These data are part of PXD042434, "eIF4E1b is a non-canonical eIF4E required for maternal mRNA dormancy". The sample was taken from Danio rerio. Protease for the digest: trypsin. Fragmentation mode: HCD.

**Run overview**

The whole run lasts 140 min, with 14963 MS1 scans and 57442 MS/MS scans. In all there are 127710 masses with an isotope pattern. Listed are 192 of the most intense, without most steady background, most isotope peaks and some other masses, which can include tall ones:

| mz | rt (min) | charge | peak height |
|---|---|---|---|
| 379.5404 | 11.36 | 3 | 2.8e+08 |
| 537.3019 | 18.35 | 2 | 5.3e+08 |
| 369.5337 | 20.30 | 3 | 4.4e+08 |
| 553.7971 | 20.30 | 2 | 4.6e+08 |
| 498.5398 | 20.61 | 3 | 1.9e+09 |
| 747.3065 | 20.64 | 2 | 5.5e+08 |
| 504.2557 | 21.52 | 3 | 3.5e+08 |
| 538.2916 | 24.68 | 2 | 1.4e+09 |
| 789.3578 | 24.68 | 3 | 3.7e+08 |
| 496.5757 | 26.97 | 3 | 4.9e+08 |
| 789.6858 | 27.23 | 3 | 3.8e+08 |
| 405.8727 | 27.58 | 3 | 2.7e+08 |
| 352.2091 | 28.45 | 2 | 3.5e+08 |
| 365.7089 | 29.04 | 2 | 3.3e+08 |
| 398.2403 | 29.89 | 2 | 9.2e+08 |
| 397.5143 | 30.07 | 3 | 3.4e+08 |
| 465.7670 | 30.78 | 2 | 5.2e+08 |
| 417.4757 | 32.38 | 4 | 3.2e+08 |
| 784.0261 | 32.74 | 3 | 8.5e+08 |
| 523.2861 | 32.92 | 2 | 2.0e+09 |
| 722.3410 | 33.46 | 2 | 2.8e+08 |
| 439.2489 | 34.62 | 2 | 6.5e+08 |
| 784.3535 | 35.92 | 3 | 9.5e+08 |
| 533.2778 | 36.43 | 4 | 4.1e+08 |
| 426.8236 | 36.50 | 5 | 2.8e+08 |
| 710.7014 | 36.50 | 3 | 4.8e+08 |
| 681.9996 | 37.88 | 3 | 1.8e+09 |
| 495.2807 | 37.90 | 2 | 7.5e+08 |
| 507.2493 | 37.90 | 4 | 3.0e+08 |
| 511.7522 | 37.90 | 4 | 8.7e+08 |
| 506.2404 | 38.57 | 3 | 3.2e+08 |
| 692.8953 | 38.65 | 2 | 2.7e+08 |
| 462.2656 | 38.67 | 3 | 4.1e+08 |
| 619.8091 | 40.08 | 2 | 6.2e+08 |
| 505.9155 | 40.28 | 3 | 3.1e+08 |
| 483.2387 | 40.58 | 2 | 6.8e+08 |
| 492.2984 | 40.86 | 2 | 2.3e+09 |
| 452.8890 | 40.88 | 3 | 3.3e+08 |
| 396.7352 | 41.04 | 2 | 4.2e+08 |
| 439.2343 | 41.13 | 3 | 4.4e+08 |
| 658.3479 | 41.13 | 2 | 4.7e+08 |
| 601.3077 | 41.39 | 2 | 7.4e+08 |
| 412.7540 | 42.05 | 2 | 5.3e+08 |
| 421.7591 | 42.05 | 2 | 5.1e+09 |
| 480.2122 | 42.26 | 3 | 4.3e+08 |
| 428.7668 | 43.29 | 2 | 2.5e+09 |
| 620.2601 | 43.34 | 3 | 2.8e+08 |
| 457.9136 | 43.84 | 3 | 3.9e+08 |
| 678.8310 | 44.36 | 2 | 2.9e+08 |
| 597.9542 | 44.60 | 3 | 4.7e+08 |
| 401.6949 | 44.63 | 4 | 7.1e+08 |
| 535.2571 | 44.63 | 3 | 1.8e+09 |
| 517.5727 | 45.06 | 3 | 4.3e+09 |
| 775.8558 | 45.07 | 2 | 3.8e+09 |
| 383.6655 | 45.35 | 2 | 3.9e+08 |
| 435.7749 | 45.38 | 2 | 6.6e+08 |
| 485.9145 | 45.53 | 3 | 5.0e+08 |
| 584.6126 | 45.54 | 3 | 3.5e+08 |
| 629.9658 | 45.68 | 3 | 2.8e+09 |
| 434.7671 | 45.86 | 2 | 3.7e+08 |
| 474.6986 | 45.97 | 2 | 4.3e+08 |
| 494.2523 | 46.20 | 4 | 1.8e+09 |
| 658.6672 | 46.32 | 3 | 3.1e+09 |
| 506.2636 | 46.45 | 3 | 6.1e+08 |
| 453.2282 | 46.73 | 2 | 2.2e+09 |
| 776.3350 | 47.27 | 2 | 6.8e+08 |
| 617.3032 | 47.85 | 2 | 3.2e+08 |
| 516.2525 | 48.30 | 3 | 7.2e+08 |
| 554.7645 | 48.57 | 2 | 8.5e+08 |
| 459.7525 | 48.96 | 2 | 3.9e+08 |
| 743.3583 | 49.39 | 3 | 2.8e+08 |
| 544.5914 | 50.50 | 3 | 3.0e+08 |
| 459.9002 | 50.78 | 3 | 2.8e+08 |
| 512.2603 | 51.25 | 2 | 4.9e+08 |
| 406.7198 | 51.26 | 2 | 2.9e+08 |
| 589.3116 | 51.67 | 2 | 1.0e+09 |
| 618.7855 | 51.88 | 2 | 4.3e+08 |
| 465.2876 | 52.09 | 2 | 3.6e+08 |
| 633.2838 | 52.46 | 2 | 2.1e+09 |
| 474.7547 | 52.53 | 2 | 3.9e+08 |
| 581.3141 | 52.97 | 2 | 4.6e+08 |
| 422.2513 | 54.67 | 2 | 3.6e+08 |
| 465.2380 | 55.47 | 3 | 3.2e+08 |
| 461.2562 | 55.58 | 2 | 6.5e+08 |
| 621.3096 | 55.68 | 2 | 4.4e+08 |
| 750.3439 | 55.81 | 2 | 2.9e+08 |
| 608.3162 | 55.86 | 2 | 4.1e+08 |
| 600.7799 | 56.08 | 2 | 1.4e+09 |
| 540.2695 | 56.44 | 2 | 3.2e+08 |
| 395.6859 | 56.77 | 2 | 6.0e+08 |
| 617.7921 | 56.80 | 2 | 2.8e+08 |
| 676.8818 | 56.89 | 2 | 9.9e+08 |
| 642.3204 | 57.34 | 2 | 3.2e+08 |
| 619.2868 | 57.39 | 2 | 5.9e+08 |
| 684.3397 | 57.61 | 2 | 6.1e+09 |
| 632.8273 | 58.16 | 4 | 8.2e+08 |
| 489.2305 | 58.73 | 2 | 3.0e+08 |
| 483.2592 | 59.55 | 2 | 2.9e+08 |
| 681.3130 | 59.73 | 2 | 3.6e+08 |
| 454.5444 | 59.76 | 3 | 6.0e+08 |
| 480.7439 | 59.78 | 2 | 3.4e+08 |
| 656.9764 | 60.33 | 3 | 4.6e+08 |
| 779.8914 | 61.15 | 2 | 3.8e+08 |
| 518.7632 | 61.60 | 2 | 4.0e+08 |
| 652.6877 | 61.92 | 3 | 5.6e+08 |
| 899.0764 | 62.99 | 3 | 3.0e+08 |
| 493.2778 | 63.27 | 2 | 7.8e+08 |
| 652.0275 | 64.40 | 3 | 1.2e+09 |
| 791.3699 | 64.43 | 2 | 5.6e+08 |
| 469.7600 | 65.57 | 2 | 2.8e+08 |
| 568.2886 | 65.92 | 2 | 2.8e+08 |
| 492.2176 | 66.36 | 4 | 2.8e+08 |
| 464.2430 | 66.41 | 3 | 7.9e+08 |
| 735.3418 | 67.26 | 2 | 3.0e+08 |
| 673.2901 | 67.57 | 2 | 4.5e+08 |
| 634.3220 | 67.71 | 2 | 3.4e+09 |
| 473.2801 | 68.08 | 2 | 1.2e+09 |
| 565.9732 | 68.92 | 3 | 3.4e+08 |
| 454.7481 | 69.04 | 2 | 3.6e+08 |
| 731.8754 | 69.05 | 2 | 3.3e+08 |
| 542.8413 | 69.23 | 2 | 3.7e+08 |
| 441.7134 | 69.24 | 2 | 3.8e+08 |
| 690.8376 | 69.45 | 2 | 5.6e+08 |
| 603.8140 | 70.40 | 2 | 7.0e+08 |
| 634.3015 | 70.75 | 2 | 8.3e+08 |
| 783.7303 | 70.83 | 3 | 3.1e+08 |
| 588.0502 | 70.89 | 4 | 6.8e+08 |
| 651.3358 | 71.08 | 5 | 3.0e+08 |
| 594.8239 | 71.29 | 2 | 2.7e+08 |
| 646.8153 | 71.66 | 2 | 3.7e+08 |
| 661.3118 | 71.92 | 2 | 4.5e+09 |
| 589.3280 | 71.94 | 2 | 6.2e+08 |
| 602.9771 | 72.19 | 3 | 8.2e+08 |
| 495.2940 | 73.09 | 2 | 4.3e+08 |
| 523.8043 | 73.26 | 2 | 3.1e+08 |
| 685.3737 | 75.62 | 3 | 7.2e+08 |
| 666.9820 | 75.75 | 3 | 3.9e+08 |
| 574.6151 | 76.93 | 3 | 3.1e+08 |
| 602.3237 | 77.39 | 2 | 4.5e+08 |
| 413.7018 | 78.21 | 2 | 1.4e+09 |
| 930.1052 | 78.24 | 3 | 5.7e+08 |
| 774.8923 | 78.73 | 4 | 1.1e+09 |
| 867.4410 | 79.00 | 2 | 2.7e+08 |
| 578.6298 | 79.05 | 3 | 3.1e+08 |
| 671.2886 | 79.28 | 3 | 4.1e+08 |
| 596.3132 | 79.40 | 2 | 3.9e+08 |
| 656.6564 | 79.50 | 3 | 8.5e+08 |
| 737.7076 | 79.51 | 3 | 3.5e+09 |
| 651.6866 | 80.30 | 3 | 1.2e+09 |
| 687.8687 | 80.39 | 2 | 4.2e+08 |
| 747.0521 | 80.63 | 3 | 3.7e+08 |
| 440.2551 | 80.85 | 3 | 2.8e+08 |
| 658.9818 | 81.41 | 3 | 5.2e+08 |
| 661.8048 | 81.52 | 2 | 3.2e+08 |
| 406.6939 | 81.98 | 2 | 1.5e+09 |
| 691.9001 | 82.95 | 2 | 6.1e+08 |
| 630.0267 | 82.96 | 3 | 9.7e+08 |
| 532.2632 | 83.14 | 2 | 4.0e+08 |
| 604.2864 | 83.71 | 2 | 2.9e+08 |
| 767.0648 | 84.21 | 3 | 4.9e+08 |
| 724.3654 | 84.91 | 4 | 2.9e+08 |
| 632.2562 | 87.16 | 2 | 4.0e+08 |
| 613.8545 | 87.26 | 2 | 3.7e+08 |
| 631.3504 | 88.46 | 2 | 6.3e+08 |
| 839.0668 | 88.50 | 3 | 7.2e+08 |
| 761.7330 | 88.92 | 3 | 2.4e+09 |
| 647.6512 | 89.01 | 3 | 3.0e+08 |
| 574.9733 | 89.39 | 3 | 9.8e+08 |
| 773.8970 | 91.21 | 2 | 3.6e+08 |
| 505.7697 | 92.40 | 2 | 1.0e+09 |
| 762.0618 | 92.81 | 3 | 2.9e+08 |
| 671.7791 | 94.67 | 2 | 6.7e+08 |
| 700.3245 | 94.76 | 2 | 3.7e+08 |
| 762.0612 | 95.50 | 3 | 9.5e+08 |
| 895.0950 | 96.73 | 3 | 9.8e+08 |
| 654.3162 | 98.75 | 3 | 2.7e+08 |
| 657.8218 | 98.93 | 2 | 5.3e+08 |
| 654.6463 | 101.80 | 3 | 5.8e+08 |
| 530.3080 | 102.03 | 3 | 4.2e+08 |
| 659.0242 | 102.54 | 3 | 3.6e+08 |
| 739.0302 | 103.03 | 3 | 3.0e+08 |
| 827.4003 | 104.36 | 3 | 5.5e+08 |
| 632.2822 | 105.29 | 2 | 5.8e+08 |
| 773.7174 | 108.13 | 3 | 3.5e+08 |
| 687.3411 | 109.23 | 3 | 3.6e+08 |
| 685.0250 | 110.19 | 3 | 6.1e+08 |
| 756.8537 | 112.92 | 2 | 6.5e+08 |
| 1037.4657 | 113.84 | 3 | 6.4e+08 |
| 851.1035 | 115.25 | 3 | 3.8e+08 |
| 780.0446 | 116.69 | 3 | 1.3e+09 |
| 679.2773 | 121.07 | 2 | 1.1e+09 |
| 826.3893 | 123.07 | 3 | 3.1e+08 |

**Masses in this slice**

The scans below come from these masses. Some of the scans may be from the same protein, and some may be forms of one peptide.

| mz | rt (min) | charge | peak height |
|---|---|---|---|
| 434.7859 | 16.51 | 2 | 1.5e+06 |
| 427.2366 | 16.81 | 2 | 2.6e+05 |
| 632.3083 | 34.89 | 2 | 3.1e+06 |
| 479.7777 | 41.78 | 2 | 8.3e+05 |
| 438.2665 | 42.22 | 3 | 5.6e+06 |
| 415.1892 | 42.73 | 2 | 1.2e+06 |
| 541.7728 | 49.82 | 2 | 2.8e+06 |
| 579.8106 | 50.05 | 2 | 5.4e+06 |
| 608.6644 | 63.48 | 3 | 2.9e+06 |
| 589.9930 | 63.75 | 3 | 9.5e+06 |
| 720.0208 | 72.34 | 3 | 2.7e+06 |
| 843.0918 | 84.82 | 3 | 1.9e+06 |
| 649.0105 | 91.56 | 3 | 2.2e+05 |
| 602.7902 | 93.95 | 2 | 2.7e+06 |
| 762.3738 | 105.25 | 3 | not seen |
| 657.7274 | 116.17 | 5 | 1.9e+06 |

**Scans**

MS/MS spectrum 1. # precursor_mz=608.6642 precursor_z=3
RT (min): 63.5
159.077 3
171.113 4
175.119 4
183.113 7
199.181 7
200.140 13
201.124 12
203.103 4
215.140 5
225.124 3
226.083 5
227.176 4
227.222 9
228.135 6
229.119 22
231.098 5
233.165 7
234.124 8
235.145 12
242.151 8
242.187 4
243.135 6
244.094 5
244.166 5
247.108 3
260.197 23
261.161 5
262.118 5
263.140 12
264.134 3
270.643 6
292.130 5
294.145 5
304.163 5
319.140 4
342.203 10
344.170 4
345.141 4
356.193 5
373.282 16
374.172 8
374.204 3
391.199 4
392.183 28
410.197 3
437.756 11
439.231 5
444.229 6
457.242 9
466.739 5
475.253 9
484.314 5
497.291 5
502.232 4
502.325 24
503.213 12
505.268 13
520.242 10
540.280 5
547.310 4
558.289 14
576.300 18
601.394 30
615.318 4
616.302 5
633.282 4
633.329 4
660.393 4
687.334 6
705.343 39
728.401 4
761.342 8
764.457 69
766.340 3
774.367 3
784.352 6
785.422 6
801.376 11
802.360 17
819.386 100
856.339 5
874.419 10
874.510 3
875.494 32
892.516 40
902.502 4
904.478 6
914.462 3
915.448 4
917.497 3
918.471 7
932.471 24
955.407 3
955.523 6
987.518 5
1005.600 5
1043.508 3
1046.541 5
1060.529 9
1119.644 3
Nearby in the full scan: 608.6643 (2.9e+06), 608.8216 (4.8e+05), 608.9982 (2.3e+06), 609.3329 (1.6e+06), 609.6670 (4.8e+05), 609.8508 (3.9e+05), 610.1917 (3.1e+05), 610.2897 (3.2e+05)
Best match: KGSTTTENIQYVEILK
Confidence: 99%
Peak annotations: 260.20 y2 | 373.28 y3 | 502.33 y4 | 601.39 y5 | 764.46 y6 | 892.52 y7 | 1005.60 y8 | 1119.64 y9 | 374.20 b4 | 475.25 b5 | 576.30 b6 | 705.34 b7 | 819.39 b8 | 410.20 b8++ | 932.47 b9 | 466.74 b9++ | 1060.53 b10 | 242.19 y2-H2O | 484.31 y4-H2O | 874.51 y7-H2O | 875.49 y7-NH3 | 437.76 y7-H2O++ | 356.19 b4-H2O | 457.24 b5-H2O | 558.29 b6-H2O | 687.33 b7-H2O | 344.17 b7-H2O++ | 801.38 b8-H2O | 802.36 b8-NH3 | 914.46 b9-H2O | 915.45 b9-NH3 | 1043.51 b10-NH3 | 904.48 a9 | 199.18 int IL-CO | 200.14 int NI-CO | 201.12 int VE-CO | 203.10 int TT | 215.14 int EI-CO | 225.12 int EI-H2O | 226.08 int EN-H2O | 227.18 int IL | 228.14 int NI | 229.12 int VE | 231.10 int TE | 235.15 int YV-CO | 242.15 int IQ | 243.14 int EI | 244.09 int EN | 263.14 int YV | 264.13 int QY-CO | 292.13 int QY | 342.20 int VEI | 345.14 int TEN | 374.17 int YVE-H2O | 391.20 int QYV | 392.18 int YVE | 505.27 int YVEI | 520.24 int QYVE

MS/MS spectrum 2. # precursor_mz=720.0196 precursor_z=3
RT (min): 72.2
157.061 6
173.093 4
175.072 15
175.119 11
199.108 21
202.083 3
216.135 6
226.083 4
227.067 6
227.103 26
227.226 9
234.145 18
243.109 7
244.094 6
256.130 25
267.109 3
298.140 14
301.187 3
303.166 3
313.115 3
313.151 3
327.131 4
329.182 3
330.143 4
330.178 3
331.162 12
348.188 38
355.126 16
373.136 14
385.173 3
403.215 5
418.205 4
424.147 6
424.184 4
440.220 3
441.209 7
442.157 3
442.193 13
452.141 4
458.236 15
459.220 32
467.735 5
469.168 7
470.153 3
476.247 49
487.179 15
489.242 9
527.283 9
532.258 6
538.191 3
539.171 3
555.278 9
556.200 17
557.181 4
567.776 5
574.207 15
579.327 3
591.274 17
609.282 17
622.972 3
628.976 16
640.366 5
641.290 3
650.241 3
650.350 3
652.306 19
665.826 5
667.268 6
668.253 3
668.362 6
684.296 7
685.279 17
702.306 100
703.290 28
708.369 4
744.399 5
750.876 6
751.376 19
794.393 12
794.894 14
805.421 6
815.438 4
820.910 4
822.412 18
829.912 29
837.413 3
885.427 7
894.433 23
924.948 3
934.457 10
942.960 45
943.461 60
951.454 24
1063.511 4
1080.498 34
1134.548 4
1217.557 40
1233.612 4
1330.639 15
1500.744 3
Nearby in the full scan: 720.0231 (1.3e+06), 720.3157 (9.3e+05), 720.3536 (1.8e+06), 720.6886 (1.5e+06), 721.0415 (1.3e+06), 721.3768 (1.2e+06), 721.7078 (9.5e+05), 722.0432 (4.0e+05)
Best match: SSVPEASGLLHEEAVYANER
Confidence: 99%
Peak annotations: 175.12 y1 | 418.21 y3 | 489.24 y4 | 652.31 y5 | 751.38 y6 | 822.41 y7 | 951.45 y8 | 1080.50 y9 | 1217.56 y10 | 609.28 y10++ | 1330.64 y11 | 665.83 y11++ | 1500.74 y13 | 750.88 y13++ | 794.39 y14++ | 829.91 y15++ | 894.43 y16++ | 942.96 y17++ | 628.98 y17+++ | 175.07 b2 | 820.91 y15-H2O++ | 885.43 y16-H2O++ | 157.06 b2-H2O | 256.13 b3-H2O | 298.14 int PEA | 329.18 int ASGL | 385.17 int PEAS | 442.19 int PEASG | 555.28 int PEASGL | 794.89 y14++ 13C | 943.46 y17++ 13C

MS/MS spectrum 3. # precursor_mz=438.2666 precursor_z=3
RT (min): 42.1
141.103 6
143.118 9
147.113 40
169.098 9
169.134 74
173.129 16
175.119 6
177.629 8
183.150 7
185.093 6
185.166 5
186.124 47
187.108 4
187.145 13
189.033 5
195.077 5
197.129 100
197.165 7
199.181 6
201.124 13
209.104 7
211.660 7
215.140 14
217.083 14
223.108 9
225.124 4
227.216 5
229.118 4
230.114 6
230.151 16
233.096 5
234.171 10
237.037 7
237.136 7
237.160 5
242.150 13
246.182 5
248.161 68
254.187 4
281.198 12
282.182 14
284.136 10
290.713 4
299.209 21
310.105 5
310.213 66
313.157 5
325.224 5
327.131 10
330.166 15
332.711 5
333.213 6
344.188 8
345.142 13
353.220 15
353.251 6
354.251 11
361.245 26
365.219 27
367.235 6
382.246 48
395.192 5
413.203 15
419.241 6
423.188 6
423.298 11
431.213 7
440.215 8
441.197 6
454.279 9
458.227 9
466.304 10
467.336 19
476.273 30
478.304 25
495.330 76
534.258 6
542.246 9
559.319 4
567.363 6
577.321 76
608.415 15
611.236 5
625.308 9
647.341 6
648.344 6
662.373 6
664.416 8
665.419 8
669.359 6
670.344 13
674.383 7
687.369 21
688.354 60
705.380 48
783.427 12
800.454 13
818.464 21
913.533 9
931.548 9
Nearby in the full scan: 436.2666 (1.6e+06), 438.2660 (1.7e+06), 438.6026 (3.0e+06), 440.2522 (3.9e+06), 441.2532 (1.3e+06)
Best match: GKPVILQTDITK
Confidence: 99%
Peak annotations: 147.11 y1 | 248.16 y2 | 361.25 y3 | 476.27 y4 | 577.32 y5 | 705.38 y6 | 818.46 y7 | 931.55 y8 | 186.12 b2 | 382.25 b4 | 495.33 b5 | 608.42 b6 | 230.15 y2-H2O | 687.37 y6-H2O | 688.35 y6-NH3 | 344.19 y6-H2O++ | 800.45 y7-H2O | 913.53 y8-H2O | 169.10 b2-NH3 | 365.22 b4-NH3 | 478.30 b5-NH3 | 354.25 a4 | 467.34 a5 | 169.13 int PV-CO | 187.15 int IT-CO | 197.13 int PV | 201.12 int DI-CO | 215.14 int IT | 217.08 int TD | 229.12 int DI | 230.11 int QT | 242.15 int LQ | 310.21 int PVI | 325.22 int KPV | 327.13 int QTD-H2O | 330.17 int TDI | 345.14 int QTD | 423.30 int PVIL | 431.21 int TDIT | 458.23 int LQTD
Looks chimeric with: KFEELPIAHVK, charge 3, m/z 437.59; its peaks: 246.18 y2 | 454.28 y4 | 534.26 b4 | 567.36 y5 | 647.34 b5 | 664.42 y6

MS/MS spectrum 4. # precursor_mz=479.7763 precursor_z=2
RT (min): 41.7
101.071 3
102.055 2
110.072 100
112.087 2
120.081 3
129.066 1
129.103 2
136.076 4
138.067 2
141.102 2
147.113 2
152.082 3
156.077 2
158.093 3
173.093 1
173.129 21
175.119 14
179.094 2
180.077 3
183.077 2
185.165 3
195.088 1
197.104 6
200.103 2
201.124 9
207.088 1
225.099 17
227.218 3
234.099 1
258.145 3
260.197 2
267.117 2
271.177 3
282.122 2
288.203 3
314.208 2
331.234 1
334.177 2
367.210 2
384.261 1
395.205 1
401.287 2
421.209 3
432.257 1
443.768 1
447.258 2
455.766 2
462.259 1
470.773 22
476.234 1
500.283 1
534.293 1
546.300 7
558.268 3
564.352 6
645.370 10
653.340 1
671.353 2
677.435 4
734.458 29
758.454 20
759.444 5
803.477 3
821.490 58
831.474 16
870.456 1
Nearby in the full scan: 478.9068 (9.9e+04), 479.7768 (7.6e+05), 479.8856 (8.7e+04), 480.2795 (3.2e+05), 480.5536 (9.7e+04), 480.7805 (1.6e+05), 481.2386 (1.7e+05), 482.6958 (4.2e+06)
Best match: HSGIYILR
Confidence: 99%
Peak annotations: 175.12 y1 | 288.20 y2 | 401.29 y3 | 564.35 y4 | 677.44 y5 | 734.46 y6 | 821.49 y7 | 225.10 b2 | 282.12 b3 | 395.21 b4 | 558.27 b5 | 671.35 b6 | 158.09 y1-NH3 | 271.18 y2-NH3 | 384.26 y3-NH3 | 803.48 y7-H2O | 207.09 b2-H2O | 653.34 b6-H2O | 197.10 a2 | 367.21 a4 | 470.77 precursor-H2O++ | 258.15 int SGI | 334.18 int GIY | 421.21 int SGIY | 447.26 int GIYI | 110.07 Imm-H | 112.09 Imm-R-NH3 | 136.08 Imm-Y

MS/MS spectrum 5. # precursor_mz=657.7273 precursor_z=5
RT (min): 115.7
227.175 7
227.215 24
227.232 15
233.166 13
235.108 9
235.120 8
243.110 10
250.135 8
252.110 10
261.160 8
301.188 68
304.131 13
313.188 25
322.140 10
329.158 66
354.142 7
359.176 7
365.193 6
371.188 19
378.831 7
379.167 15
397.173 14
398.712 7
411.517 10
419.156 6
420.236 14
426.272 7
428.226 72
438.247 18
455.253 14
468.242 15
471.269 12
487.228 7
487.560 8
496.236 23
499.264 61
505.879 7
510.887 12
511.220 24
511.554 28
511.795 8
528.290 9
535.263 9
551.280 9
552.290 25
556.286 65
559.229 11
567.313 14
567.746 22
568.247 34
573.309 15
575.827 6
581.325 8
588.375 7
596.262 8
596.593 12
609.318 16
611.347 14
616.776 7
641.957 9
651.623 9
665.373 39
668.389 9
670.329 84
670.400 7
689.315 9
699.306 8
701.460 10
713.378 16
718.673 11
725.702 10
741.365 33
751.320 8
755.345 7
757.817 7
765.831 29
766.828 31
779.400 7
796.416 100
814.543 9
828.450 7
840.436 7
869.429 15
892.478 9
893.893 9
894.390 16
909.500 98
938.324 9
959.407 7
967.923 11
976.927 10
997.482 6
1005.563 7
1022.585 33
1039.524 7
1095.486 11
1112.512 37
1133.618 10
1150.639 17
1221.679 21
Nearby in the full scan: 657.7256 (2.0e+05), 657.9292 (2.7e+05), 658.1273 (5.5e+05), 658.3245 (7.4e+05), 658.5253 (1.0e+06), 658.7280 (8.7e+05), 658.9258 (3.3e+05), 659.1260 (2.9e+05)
Best match: not identified

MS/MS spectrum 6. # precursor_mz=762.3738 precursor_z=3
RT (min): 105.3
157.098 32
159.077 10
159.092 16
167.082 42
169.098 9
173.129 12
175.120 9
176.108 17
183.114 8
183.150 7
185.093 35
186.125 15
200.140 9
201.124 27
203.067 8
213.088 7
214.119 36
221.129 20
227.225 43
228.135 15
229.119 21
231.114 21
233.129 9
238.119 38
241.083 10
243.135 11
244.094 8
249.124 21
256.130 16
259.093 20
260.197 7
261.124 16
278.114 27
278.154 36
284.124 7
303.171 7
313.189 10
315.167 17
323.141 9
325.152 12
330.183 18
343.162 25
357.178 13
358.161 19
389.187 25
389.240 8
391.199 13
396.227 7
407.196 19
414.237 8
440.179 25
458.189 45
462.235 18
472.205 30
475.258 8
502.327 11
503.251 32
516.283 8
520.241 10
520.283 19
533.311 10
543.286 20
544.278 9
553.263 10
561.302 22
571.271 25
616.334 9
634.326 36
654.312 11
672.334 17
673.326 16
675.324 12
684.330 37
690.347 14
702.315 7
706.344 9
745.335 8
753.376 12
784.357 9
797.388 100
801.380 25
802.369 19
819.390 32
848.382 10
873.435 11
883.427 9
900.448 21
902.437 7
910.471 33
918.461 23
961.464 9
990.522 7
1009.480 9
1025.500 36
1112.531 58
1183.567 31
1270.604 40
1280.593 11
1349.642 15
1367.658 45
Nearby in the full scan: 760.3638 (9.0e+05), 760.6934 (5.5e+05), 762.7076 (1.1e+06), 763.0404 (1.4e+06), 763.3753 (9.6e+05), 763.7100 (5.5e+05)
Best match: FTVNVEEVPSASDIYNIEMK
Confidence: 99%
Peak annotations: 278.15 y2 | 407.20 y3 | 520.28 y4 | 634.33 y5 | 797.39 y6 | 910.47 y7 | 1025.50 y8 | 1112.53 y9 | 1183.57 y10 | 1270.60 y11 | 1367.66 y12 | 684.33 y12++ | 249.12 b2 | 462.24 b4 | 561.30 b5 | 690.35 b6 | 819.39 b7 | 918.46 b8 | 261.12 y2-NH3 | 389.19 y3-H2O | 503.25 y4-NH3 | 1349.64 y12-H2O | 675.32 y12-H2O++ | 231.11 b2-H2O | 330.18 b3-H2O | 544.28 b5-NH3 | 672.33 b6-H2O | 673.33 b6-NH3 | 801.38 b7-H2O | 802.37 b7-NH3 | 900.45 b8-H2O | 221.13 a2 | 533.31 a5 | 157.10 int PS-CO | 159.08 int SA | 167.08 int PS-H2O | 173.13 int TV-CO | 183.11 int TV-H2O | 185.09 int PS | 186.13 int VN-CO | 200.14 int NI-CO | 201.12 int TV | 203.07 int SD | 214.12 int VN | 228.14 int NI | 229.12 int VE | 238.12 int PSA-H2O | 241.08 int EE-H2O | 243.14 int IE | 256.13 int PSA | 259.09 int EE | 278.11 int YN | 313.19 int VNV | 315.17 int TVN | 325.15 int NVE-H2O | 343.16 int NVE | 357.18 int NIE | 358.16 int VEE | 391.20 int IYN | 414.24 int TVNV | 458.19 int PSASD | 472.21 int NVEE | 520.24 int YNIE | 571.27 int PSASDI

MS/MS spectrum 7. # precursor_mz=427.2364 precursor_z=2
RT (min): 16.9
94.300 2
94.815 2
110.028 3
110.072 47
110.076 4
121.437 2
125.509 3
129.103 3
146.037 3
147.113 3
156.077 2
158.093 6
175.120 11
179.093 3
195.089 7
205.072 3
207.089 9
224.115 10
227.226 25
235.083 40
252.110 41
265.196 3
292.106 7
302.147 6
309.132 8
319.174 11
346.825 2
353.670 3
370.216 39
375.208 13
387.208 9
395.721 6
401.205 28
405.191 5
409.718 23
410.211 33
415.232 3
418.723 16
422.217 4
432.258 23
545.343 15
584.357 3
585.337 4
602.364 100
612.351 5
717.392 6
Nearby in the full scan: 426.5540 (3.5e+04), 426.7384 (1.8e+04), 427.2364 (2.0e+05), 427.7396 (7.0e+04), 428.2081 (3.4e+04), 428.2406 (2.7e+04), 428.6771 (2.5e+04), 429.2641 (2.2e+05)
Best match: NHGILSGR
Confidence: 99%
Peak annotations: 175.12 y1 | 319.17 y3 | 432.26 y4 | 545.34 y5 | 602.36 y6 | 370.22 y7++ | 252.11 b2 | 309.13 b3 | 422.22 b4 | 158.09 y1-NH3 | 302.15 y3-NH3 | 415.23 y4-NH3 | 584.36 y6-H2O | 585.34 y6-NH3 | 235.08 b2-NH3 | 292.11 b3-NH3 | 405.19 b4-NH3 | 224.12 a2 | 418.72 precursor-NH3++ | 195.09 int HG | 110.07 Imm-H

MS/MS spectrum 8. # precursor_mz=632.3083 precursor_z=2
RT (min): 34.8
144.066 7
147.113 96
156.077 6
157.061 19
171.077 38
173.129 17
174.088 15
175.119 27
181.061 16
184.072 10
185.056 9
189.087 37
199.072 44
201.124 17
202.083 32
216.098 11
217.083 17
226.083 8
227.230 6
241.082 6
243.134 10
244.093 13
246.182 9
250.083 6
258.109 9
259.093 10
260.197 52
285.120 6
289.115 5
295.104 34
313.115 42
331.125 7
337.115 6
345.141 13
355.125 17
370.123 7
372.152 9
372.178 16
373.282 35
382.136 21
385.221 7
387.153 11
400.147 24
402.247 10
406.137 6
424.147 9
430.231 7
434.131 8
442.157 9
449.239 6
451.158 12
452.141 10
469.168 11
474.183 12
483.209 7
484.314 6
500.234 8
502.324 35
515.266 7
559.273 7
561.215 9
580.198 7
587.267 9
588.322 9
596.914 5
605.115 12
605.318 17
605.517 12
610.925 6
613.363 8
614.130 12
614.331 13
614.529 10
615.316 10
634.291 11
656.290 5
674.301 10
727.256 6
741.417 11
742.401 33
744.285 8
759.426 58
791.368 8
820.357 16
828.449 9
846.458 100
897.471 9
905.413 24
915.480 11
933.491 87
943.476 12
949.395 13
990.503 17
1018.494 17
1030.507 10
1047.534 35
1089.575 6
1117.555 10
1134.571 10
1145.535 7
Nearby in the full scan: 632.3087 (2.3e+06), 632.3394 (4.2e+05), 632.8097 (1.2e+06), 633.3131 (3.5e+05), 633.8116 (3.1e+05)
Best match: ESNSSQEELLK
Confidence: 99%
Peak annotations: 147.11 y1 | 260.20 y2 | 373.28 y3 | 502.32 y4 | 759.43 y6 | 846.46 y7 | 933.49 y8 | 1047.53 y9 | 1134.57 y10 | 217.08 b2 | 331.13 b3 | 484.31 y4-H2O | 613.36 y5-H2O | 741.42 y6-H2O | 742.40 y6-NH3 | 828.45 y7-H2O | 915.48 y8-H2O | 1030.51 y9-NH3 | 515.27 y9-H2O++ | 559.27 y10-NH3++ | 199.07 b2-H2O | 313.12 b3-H2O | 400.15 b4-H2O | 744.29 b7-H2O | 189.09 a2 | 174.09 int SN-CO | 184.07 int SN-H2O | 202.08 int SN | 216.10 int SQ | 241.08 int EE-H2O | 243.13 int EL | 258.11 int QE | 259.09 int EE | 289.12 int SNS | 345.14 int SQE | 372.18 int EEL | 387.15 int QEE | 474.18 int SQEE | 500.23 int QEEL

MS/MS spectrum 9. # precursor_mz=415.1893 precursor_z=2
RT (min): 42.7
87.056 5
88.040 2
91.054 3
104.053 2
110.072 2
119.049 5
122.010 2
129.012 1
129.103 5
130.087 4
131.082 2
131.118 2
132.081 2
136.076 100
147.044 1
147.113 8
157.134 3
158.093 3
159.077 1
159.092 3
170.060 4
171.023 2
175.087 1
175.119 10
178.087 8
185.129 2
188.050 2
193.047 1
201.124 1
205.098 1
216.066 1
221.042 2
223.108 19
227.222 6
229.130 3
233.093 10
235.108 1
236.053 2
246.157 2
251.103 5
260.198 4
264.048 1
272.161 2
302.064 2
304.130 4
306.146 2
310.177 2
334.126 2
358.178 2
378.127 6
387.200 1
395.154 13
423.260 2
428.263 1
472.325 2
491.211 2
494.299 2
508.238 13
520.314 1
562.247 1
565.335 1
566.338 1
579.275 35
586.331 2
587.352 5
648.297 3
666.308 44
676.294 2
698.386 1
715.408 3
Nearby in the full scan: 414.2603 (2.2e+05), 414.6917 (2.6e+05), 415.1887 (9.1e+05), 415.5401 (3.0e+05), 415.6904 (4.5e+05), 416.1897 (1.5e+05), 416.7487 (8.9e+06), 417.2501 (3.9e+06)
Best match: YSAIC[+45.9877]AR
Confidence: 90%
Peak annotations: 175.12 y1 | 246.16 y2 | 395.15 y3 | 508.24 y4 | 579.28 y5 | 666.31 y6 | 251.10 b2 | 158.09 y1-NH3 | 229.13 y2-NH3 | 378.13 y3-NH3 | 491.21 y4-NH3 | 562.25 y5-NH3 | 648.30 y6-H2O | 233.09 b2-H2O | 304.13 b3-H2O | 223.11 a2 | 131.08 int SA-CO | 157.13 int AI-CO | 159.08 int SA | 185.13 int AI | 193.05 int C[+45.9877]A-CO | 221.04 int C[+45.9877]A | 272.16 int SAI | 334.13 int AIC[+45.9877] | 136.08 Imm-Y

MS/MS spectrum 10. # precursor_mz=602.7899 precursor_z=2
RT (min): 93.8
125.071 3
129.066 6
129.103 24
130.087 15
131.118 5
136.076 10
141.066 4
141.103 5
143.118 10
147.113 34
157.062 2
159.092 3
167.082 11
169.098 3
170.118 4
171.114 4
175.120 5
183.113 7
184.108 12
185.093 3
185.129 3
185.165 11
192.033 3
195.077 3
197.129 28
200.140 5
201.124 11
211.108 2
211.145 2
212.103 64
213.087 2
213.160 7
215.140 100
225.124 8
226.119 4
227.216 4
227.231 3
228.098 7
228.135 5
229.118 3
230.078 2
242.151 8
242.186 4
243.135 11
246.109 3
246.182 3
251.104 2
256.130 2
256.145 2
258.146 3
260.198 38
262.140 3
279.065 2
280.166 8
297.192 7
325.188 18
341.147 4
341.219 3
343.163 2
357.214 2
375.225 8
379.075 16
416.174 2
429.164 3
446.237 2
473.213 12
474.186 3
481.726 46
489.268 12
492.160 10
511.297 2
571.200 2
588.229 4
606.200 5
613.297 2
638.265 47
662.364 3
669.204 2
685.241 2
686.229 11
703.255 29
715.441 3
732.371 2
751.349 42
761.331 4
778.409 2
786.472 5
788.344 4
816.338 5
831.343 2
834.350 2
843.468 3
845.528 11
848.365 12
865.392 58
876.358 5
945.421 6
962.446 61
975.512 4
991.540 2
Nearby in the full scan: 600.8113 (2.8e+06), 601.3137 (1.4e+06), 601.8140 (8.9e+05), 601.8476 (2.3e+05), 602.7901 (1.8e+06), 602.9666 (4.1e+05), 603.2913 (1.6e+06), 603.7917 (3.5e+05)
Best match: ELPNIC[+45.9877]NDLK
Confidence: 90%
Peak annotations: 147.11 y1 | 260.20 y2 | 375.23 y3 | 489.27 y4 | 638.27 y5 | 751.35 y6 | 865.39 y7 | 962.45 y8 | 481.73 y8++ | 243.14 b2 | 129.10 y1-H2O | 130.09 y1-NH3 | 242.19 y2-H2O | 357.21 y3-H2O | 848.37 y7-NH3 | 945.42 y8-NH3 | 473.21 y8-NH3++ | 225.12 b2-H2O | 215.14 a2 | 184.11 int PN-CO | 200.14 int NI-CO | 201.12 int DL-CO | 211.15 int LP | 212.10 int PN | 228.14 int NI | 229.12 int DL | 230.08 int ND | 325.19 int LPN | 343.16 int NDL | 379.08 int C[+45.9877]ND | 474.19 int PNIC[+45.9877] | 492.16 int IC[+45.9877]ND | 588.23 int PNIC[+45.9877]N | 703.26 int PNIC[+45.9877]ND

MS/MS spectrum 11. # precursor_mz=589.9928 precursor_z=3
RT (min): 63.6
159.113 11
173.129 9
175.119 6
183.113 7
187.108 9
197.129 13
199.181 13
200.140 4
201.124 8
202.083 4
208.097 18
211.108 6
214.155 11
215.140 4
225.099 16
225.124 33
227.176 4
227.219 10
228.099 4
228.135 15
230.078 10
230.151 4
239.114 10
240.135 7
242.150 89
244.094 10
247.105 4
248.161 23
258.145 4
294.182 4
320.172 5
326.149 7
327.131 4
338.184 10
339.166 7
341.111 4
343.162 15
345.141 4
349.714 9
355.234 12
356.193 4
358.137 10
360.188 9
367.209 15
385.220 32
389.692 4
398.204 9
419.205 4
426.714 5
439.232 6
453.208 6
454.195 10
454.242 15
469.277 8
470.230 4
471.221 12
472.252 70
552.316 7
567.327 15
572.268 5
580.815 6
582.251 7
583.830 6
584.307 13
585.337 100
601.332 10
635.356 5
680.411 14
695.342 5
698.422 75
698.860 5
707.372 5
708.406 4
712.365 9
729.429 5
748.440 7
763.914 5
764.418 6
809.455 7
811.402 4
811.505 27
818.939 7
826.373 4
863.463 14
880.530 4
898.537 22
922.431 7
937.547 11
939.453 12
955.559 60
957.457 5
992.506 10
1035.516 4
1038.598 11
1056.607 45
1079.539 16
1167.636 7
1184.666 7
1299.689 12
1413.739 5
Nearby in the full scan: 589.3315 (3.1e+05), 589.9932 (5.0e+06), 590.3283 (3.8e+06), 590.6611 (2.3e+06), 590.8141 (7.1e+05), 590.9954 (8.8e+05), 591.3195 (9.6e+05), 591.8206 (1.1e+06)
Best match: LQLNDQTGSLIISHTK
Confidence: 99%
Peak annotations: 248.16 y2 | 385.22 y3 | 472.25 y4 | 585.34 y5 | 698.42 y6 | 349.71 y6++ | 811.51 y7 | 898.54 y8 | 955.56 y9 | 1056.61 y10 | 1184.67 y11 | 1299.69 y12 | 1413.74 y13 | 707.37 y13++ | 763.91 y14++ | 242.15 b2 | 355.23 b3 | 469.28 b4 | 584.31 b5 | 712.37 b6 | 957.46 b9 | 230.15 y2-H2O | 367.21 y3-H2O | 454.24 y4-H2O | 567.33 y5-H2O | 680.41 y6-H2O | 880.53 y8-H2O | 937.55 y9-H2O | 1038.60 y10-H2O | 1167.64 y11-NH3 | 583.83 y11-H2O++ | 698.86 y13-NH3++ | 818.94 y15-H2O++ | 225.12 b2-NH3 | 695.34 b6-NH3 | 939.45 b9-H2O | 214.16 a2 | 173.13 int SL-CO | 183.11 int SL-H2O | 199.18 int LI-CO | 200.14 int LN-CO | 201.12 int SL | 202.08 int ND-CO | 225.10 int SH | 227.18 int LI | 228.14 int LN | 230.08 int ND | 239.11 int HT | 240.14 int GSL-H2O | 244.09 int DQ | 258.15 int GSL | 320.17 int ISH-H2O | 326.15 int SHT | 327.13 int DQT-H2O | 338.18 int ISH | 343.16 int LND | 345.14 int DQT | 356.19 int QLN | 358.14 int NDQ | 439.23 int ISHT | 471.22 int QLND | 764.42 y14++ 13C

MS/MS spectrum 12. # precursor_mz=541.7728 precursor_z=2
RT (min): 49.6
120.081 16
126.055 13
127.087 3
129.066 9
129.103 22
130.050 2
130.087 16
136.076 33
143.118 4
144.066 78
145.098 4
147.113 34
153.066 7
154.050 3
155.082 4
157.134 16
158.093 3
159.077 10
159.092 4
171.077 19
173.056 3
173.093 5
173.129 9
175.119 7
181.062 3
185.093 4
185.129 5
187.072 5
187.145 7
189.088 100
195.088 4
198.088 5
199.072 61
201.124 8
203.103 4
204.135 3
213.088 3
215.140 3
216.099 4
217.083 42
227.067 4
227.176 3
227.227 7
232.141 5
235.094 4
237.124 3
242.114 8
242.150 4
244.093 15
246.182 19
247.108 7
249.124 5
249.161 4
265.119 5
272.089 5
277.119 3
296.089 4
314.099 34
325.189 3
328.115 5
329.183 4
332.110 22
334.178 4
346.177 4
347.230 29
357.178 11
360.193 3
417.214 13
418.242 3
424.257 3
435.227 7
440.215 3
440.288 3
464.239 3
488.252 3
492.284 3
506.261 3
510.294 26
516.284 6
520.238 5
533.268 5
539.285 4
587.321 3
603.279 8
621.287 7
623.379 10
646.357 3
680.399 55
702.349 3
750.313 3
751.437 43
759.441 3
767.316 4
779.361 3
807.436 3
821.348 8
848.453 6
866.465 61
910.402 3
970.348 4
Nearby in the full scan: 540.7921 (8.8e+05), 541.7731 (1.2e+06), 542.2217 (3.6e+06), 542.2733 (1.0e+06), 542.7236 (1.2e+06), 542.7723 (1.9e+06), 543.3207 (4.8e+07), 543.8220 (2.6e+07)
Best match: DTDAGLYTVK
Confidence: 99%
Peak annotations: 147.11 y1 | 246.18 y2 | 347.23 y3 | 510.29 y4 | 623.38 y5 | 680.40 y6 | 751.44 y7 | 866.47 y8 | 217.08 b2 | 332.11 b3 | 129.10 y1-H2O | 130.09 y1-NH3 | 492.28 y4-H2O | 848.45 y8-H2O | 199.07 b2-H2O | 314.10 b3-H2O | 189.09 a2 | 129.07 int AG | 159.08 int DA-CO | 173.13 int TV-CO | 187.07 int DA | 201.12 int TV | 237.12 int YT-CO | 242.15 int AGL | 244.09 int DAG | 247.11 int YT-H2O | 265.12 int YT | 334.18 int GLY | 357.18 int DAGL | 435.23 int GLYT | 136.08 Imm-Y

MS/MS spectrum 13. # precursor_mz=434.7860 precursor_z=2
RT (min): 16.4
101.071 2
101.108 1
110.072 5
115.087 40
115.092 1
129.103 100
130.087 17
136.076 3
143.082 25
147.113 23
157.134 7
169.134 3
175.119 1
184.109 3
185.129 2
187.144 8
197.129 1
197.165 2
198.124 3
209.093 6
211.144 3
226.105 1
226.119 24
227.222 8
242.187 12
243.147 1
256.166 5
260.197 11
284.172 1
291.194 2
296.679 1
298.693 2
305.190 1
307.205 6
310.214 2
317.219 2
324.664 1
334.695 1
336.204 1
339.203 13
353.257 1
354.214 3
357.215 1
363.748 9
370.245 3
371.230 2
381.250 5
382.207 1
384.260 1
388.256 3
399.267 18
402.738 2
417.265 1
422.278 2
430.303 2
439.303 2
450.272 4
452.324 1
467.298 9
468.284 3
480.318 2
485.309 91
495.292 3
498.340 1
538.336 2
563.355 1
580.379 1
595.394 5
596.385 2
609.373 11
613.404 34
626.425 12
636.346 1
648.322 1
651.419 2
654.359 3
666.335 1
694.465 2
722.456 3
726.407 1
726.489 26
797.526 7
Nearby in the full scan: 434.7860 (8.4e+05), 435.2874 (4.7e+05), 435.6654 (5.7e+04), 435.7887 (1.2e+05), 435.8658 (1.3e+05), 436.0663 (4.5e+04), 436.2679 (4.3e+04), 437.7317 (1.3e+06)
Best match: AALKPQIK
Confidence: 99%
Peak annotations: 147.11 y1 | 260.20 y2 | 388.26 y3 | 485.31 y4 | 613.40 y5 | 307.21 y5++ | 726.49 y6 | 363.75 y6++ | 797.53 y7 | 399.27 y7++ | 143.08 b2 | 256.17 b3 | 384.26 b4 | 609.37 b6 | 305.19 b6++ | 722.46 b7 | 129.10 y1-H2O | 130.09 y1-NH3 | 242.19 y2-H2O | 370.25 y3-H2O | 371.23 y3-NH3 | 467.30 y4-H2O | 468.28 y4-NH3 | 298.69 y5-NH3++ | 296.68 b6-NH3++ | 115.09 a2 | 694.47 a7 | 157.13 int AL-CO | 185.13 int AL | 198.12 int PQ-CO | 226.12 int PQ | 339.20 int PQI | 354.21 int KPQ | 101.07 Imm-Q | 101.11 Imm-K

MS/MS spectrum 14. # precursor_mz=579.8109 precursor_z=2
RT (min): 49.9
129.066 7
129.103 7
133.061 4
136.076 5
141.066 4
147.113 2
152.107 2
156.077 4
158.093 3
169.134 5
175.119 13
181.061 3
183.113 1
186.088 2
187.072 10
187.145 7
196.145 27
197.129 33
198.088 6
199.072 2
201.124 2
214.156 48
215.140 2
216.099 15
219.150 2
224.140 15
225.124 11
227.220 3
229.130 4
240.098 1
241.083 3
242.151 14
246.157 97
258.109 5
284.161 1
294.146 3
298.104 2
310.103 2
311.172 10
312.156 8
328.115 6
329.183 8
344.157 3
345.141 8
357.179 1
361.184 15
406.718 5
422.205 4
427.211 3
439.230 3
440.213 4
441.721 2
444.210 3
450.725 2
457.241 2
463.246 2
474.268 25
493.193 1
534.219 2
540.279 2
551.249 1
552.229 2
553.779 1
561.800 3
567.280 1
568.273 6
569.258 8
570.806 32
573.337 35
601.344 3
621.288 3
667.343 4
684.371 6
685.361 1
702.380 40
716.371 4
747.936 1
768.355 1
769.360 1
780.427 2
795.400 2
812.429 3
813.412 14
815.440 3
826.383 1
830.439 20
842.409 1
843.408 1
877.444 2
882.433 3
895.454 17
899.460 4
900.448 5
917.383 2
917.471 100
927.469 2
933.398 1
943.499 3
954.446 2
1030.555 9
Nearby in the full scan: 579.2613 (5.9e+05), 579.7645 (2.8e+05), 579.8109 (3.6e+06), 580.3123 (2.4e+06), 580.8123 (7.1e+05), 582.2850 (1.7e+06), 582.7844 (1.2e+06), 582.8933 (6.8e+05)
Best match: QLSQEVLDAR
Confidence: 99%
Peak annotations: 175.12 y1 | 246.16 y2 | 361.18 y3 | 474.27 y4 | 573.34 y5 | 702.38 y6 | 830.44 y7 | 917.47 y8 | 1030.56 y9 | 242.15 b2 | 329.18 b3 | 457.24 b4 | 158.09 y1-NH3 | 229.13 y2-NH3 | 344.16 y3-NH3 | 684.37 y6-H2O | 812.43 y7-H2O | 813.41 y7-NH3 | 406.72 y7-H2O++ | 899.46 y8-H2O | 900.45 y8-NH3 | 450.73 y8-NH3++ | 224.14 b2-H2O | 225.12 b2-NH3 | 311.17 b3-H2O | 312.16 b3-NH3 | 439.23 b4-H2O | 440.21 b4-NH3 | 568.27 b5-H2O | 569.26 b5-NH3 | 667.34 b6-H2O | 780.43 b7-H2O | 895.45 b8-H2O | 214.16 a2 | 570.81 precursor-H2O++ | 183.11 int LS-H2O | 187.07 int DA | 198.09 int SQ-H2O | 201.12 int LS | 216.10 int SQ | 240.10 int QE-H2O | 258.11 int QE | 345.14 int SQE | 357.18 int QEV | 444.21 int SQEV

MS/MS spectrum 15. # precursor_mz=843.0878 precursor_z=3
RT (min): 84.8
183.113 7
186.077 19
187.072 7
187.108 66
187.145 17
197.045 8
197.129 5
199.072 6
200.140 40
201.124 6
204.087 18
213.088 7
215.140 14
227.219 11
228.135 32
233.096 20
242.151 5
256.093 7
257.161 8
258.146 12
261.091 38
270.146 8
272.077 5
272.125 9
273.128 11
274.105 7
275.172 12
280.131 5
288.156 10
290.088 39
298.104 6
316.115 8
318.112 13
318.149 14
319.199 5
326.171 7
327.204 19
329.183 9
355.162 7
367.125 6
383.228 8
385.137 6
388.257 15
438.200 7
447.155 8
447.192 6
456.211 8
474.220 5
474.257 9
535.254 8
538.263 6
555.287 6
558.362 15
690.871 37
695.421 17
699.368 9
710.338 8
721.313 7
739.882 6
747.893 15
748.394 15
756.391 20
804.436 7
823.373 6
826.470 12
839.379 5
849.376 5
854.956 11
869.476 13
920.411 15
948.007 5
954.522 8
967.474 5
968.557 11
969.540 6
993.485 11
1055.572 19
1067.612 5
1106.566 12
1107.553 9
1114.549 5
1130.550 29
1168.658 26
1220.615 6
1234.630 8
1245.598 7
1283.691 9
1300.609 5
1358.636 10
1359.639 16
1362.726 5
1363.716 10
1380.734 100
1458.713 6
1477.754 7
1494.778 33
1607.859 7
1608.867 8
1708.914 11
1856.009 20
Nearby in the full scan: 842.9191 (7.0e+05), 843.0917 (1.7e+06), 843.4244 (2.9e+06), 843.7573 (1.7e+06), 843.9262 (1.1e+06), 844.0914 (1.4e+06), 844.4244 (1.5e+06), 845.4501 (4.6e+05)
Best match: SVMEGESVTLNPDLTQMHGIIQK
Confidence: 99%
Peak annotations: 275.17 y2 | 388.26 y3 | 558.36 y5 | 695.42 y6 | 826.47 y7 | 954.52 y8 | 1055.57 y9 | 1168.66 y10 | 1283.69 y11 | 1380.73 y12 | 690.87 y12++ | 1494.78 y13 | 747.89 y13++ | 1607.86 y14 | 804.44 y14++ | 1708.91 y15 | 854.96 y15++ | 948.01 y17++ | 1220.62 y22++ | 187.11 b2 | 318.15 b3 | 447.19 b4 | 920.41 b9 | 257.16 y2-H2O | 258.15 y2-NH3 | 1362.73 y12-H2O | 1363.72 y12-NH3 | 1477.75 y13-NH3 | 256.09 int GES-H2O | 270.15 int SVT-H2O | 274.11 int GES | 288.16 int SVT | 298.10 int EGE-H2O | 316.12 int EGE | 318.11 int MEG | 326.17 int PDL | 329.18 int TLN | 447.16 int MEGE | 748.39 y13++ 13C | 1608.87 y14 13C

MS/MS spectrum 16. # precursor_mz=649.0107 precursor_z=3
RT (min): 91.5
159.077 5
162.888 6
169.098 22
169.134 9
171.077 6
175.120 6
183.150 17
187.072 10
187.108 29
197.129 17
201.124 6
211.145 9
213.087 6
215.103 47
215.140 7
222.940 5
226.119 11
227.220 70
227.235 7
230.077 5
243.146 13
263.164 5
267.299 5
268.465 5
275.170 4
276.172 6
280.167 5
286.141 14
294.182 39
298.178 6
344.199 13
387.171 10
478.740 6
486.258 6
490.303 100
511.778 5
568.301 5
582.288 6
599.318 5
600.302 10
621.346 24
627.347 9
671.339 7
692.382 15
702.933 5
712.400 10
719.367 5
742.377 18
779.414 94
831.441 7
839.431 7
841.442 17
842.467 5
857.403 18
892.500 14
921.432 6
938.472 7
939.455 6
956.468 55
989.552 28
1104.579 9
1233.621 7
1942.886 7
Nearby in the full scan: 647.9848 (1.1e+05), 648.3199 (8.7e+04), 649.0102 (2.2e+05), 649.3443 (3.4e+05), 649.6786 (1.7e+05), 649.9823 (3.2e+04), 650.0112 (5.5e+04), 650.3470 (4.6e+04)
Best match: VDAANKLEDPLSAMPVFK
Confidence: 99%
Peak annotations: 294.18 y2 | 197.13 y3++ | 490.30 y4 | 621.35 y5 | 692.38 y6 | 779.41 y7 | 892.50 y8 | 989.55 y9 | 1104.58 y10 | 1233.62 y11 | 215.10 b2 | 286.14 b3 | 599.32 b6 | 712.40 b7 | 841.44 b8 | 956.47 b9 | 478.74 b9++ | 276.17 y2-H2O | 582.29 b6-NH3 | 187.11 a2 | 159.08 int SA | 183.15 int PL-CO | 187.07 int DA | 201.12 int LS | 211.15 int PL | 213.09 int DP | 243.15 int NK | 280.17 int PLS-H2O | 298.18 int PLS | 344.20 int PVF | 387.17 int SAMP | 486.26 int KLED

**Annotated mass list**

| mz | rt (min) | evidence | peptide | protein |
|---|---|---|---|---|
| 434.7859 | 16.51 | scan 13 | AALKPQIK | atp5f1e |
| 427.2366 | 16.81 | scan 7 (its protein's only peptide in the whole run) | NHGILSGR | mgat5 (rests on one peptide) |
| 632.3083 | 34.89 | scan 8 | ESNSSQEELLK | wu:fi37e09 |
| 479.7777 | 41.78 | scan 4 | HSGIYILR | wu:fi37e09 |
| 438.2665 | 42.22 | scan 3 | GKPVILQTDITK | wu:fi37e09 |
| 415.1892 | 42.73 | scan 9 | YSAIC[+45.9877]AR | atp5f1e |
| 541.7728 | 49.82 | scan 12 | DTDAGLYTVK | wu:fi37e09 |
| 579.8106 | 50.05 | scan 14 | QLSQEVLDAR | wu:fi37e09 |
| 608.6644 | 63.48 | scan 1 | KGSTTTENIQYVEILK | wu:fi37e09 |
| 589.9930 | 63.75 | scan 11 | LQLNDQTGSLIISHTK | wu:fi37e09 |
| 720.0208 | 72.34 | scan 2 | SSVPEASGLLHEEAVYANER | wu:fi37e09 |
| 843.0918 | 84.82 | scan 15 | SVMEGESVTLNPDLTQMHGIIQK | wu:fi37e09 |
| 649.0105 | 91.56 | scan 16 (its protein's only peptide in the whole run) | VDAANKLEDPLSAMPVFK | naa40 (rests on one peptide) |
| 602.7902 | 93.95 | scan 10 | ELPNIC[+45.9877]NDLK | wu:fi37e09 |
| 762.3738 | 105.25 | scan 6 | FTVNVEEVPSASDIYNIEMK | wu:fi37e09 |
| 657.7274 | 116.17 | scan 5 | unassigned | - |

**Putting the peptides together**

- Scans 1, 2, 3, 4, 6, 8, 10, 11, 12, 14 and 15: 11 peptides of Uncharacterized protein wu:fi37e09 isoform X1 (wu:fi37e09, A0A8M1RI06). These scans cover residues 27-49, 56-71, 92-99, 111-130, 137-148, 189-214, 282-312 and 371-390 of its 394 residues.
- Scans 9 and 13: 2 peptides of ATP synthase F1 subunit epsilon (atp5f1e, F8W3H2). These scans cover residues 15-21 and 25-32 of its 51 residues.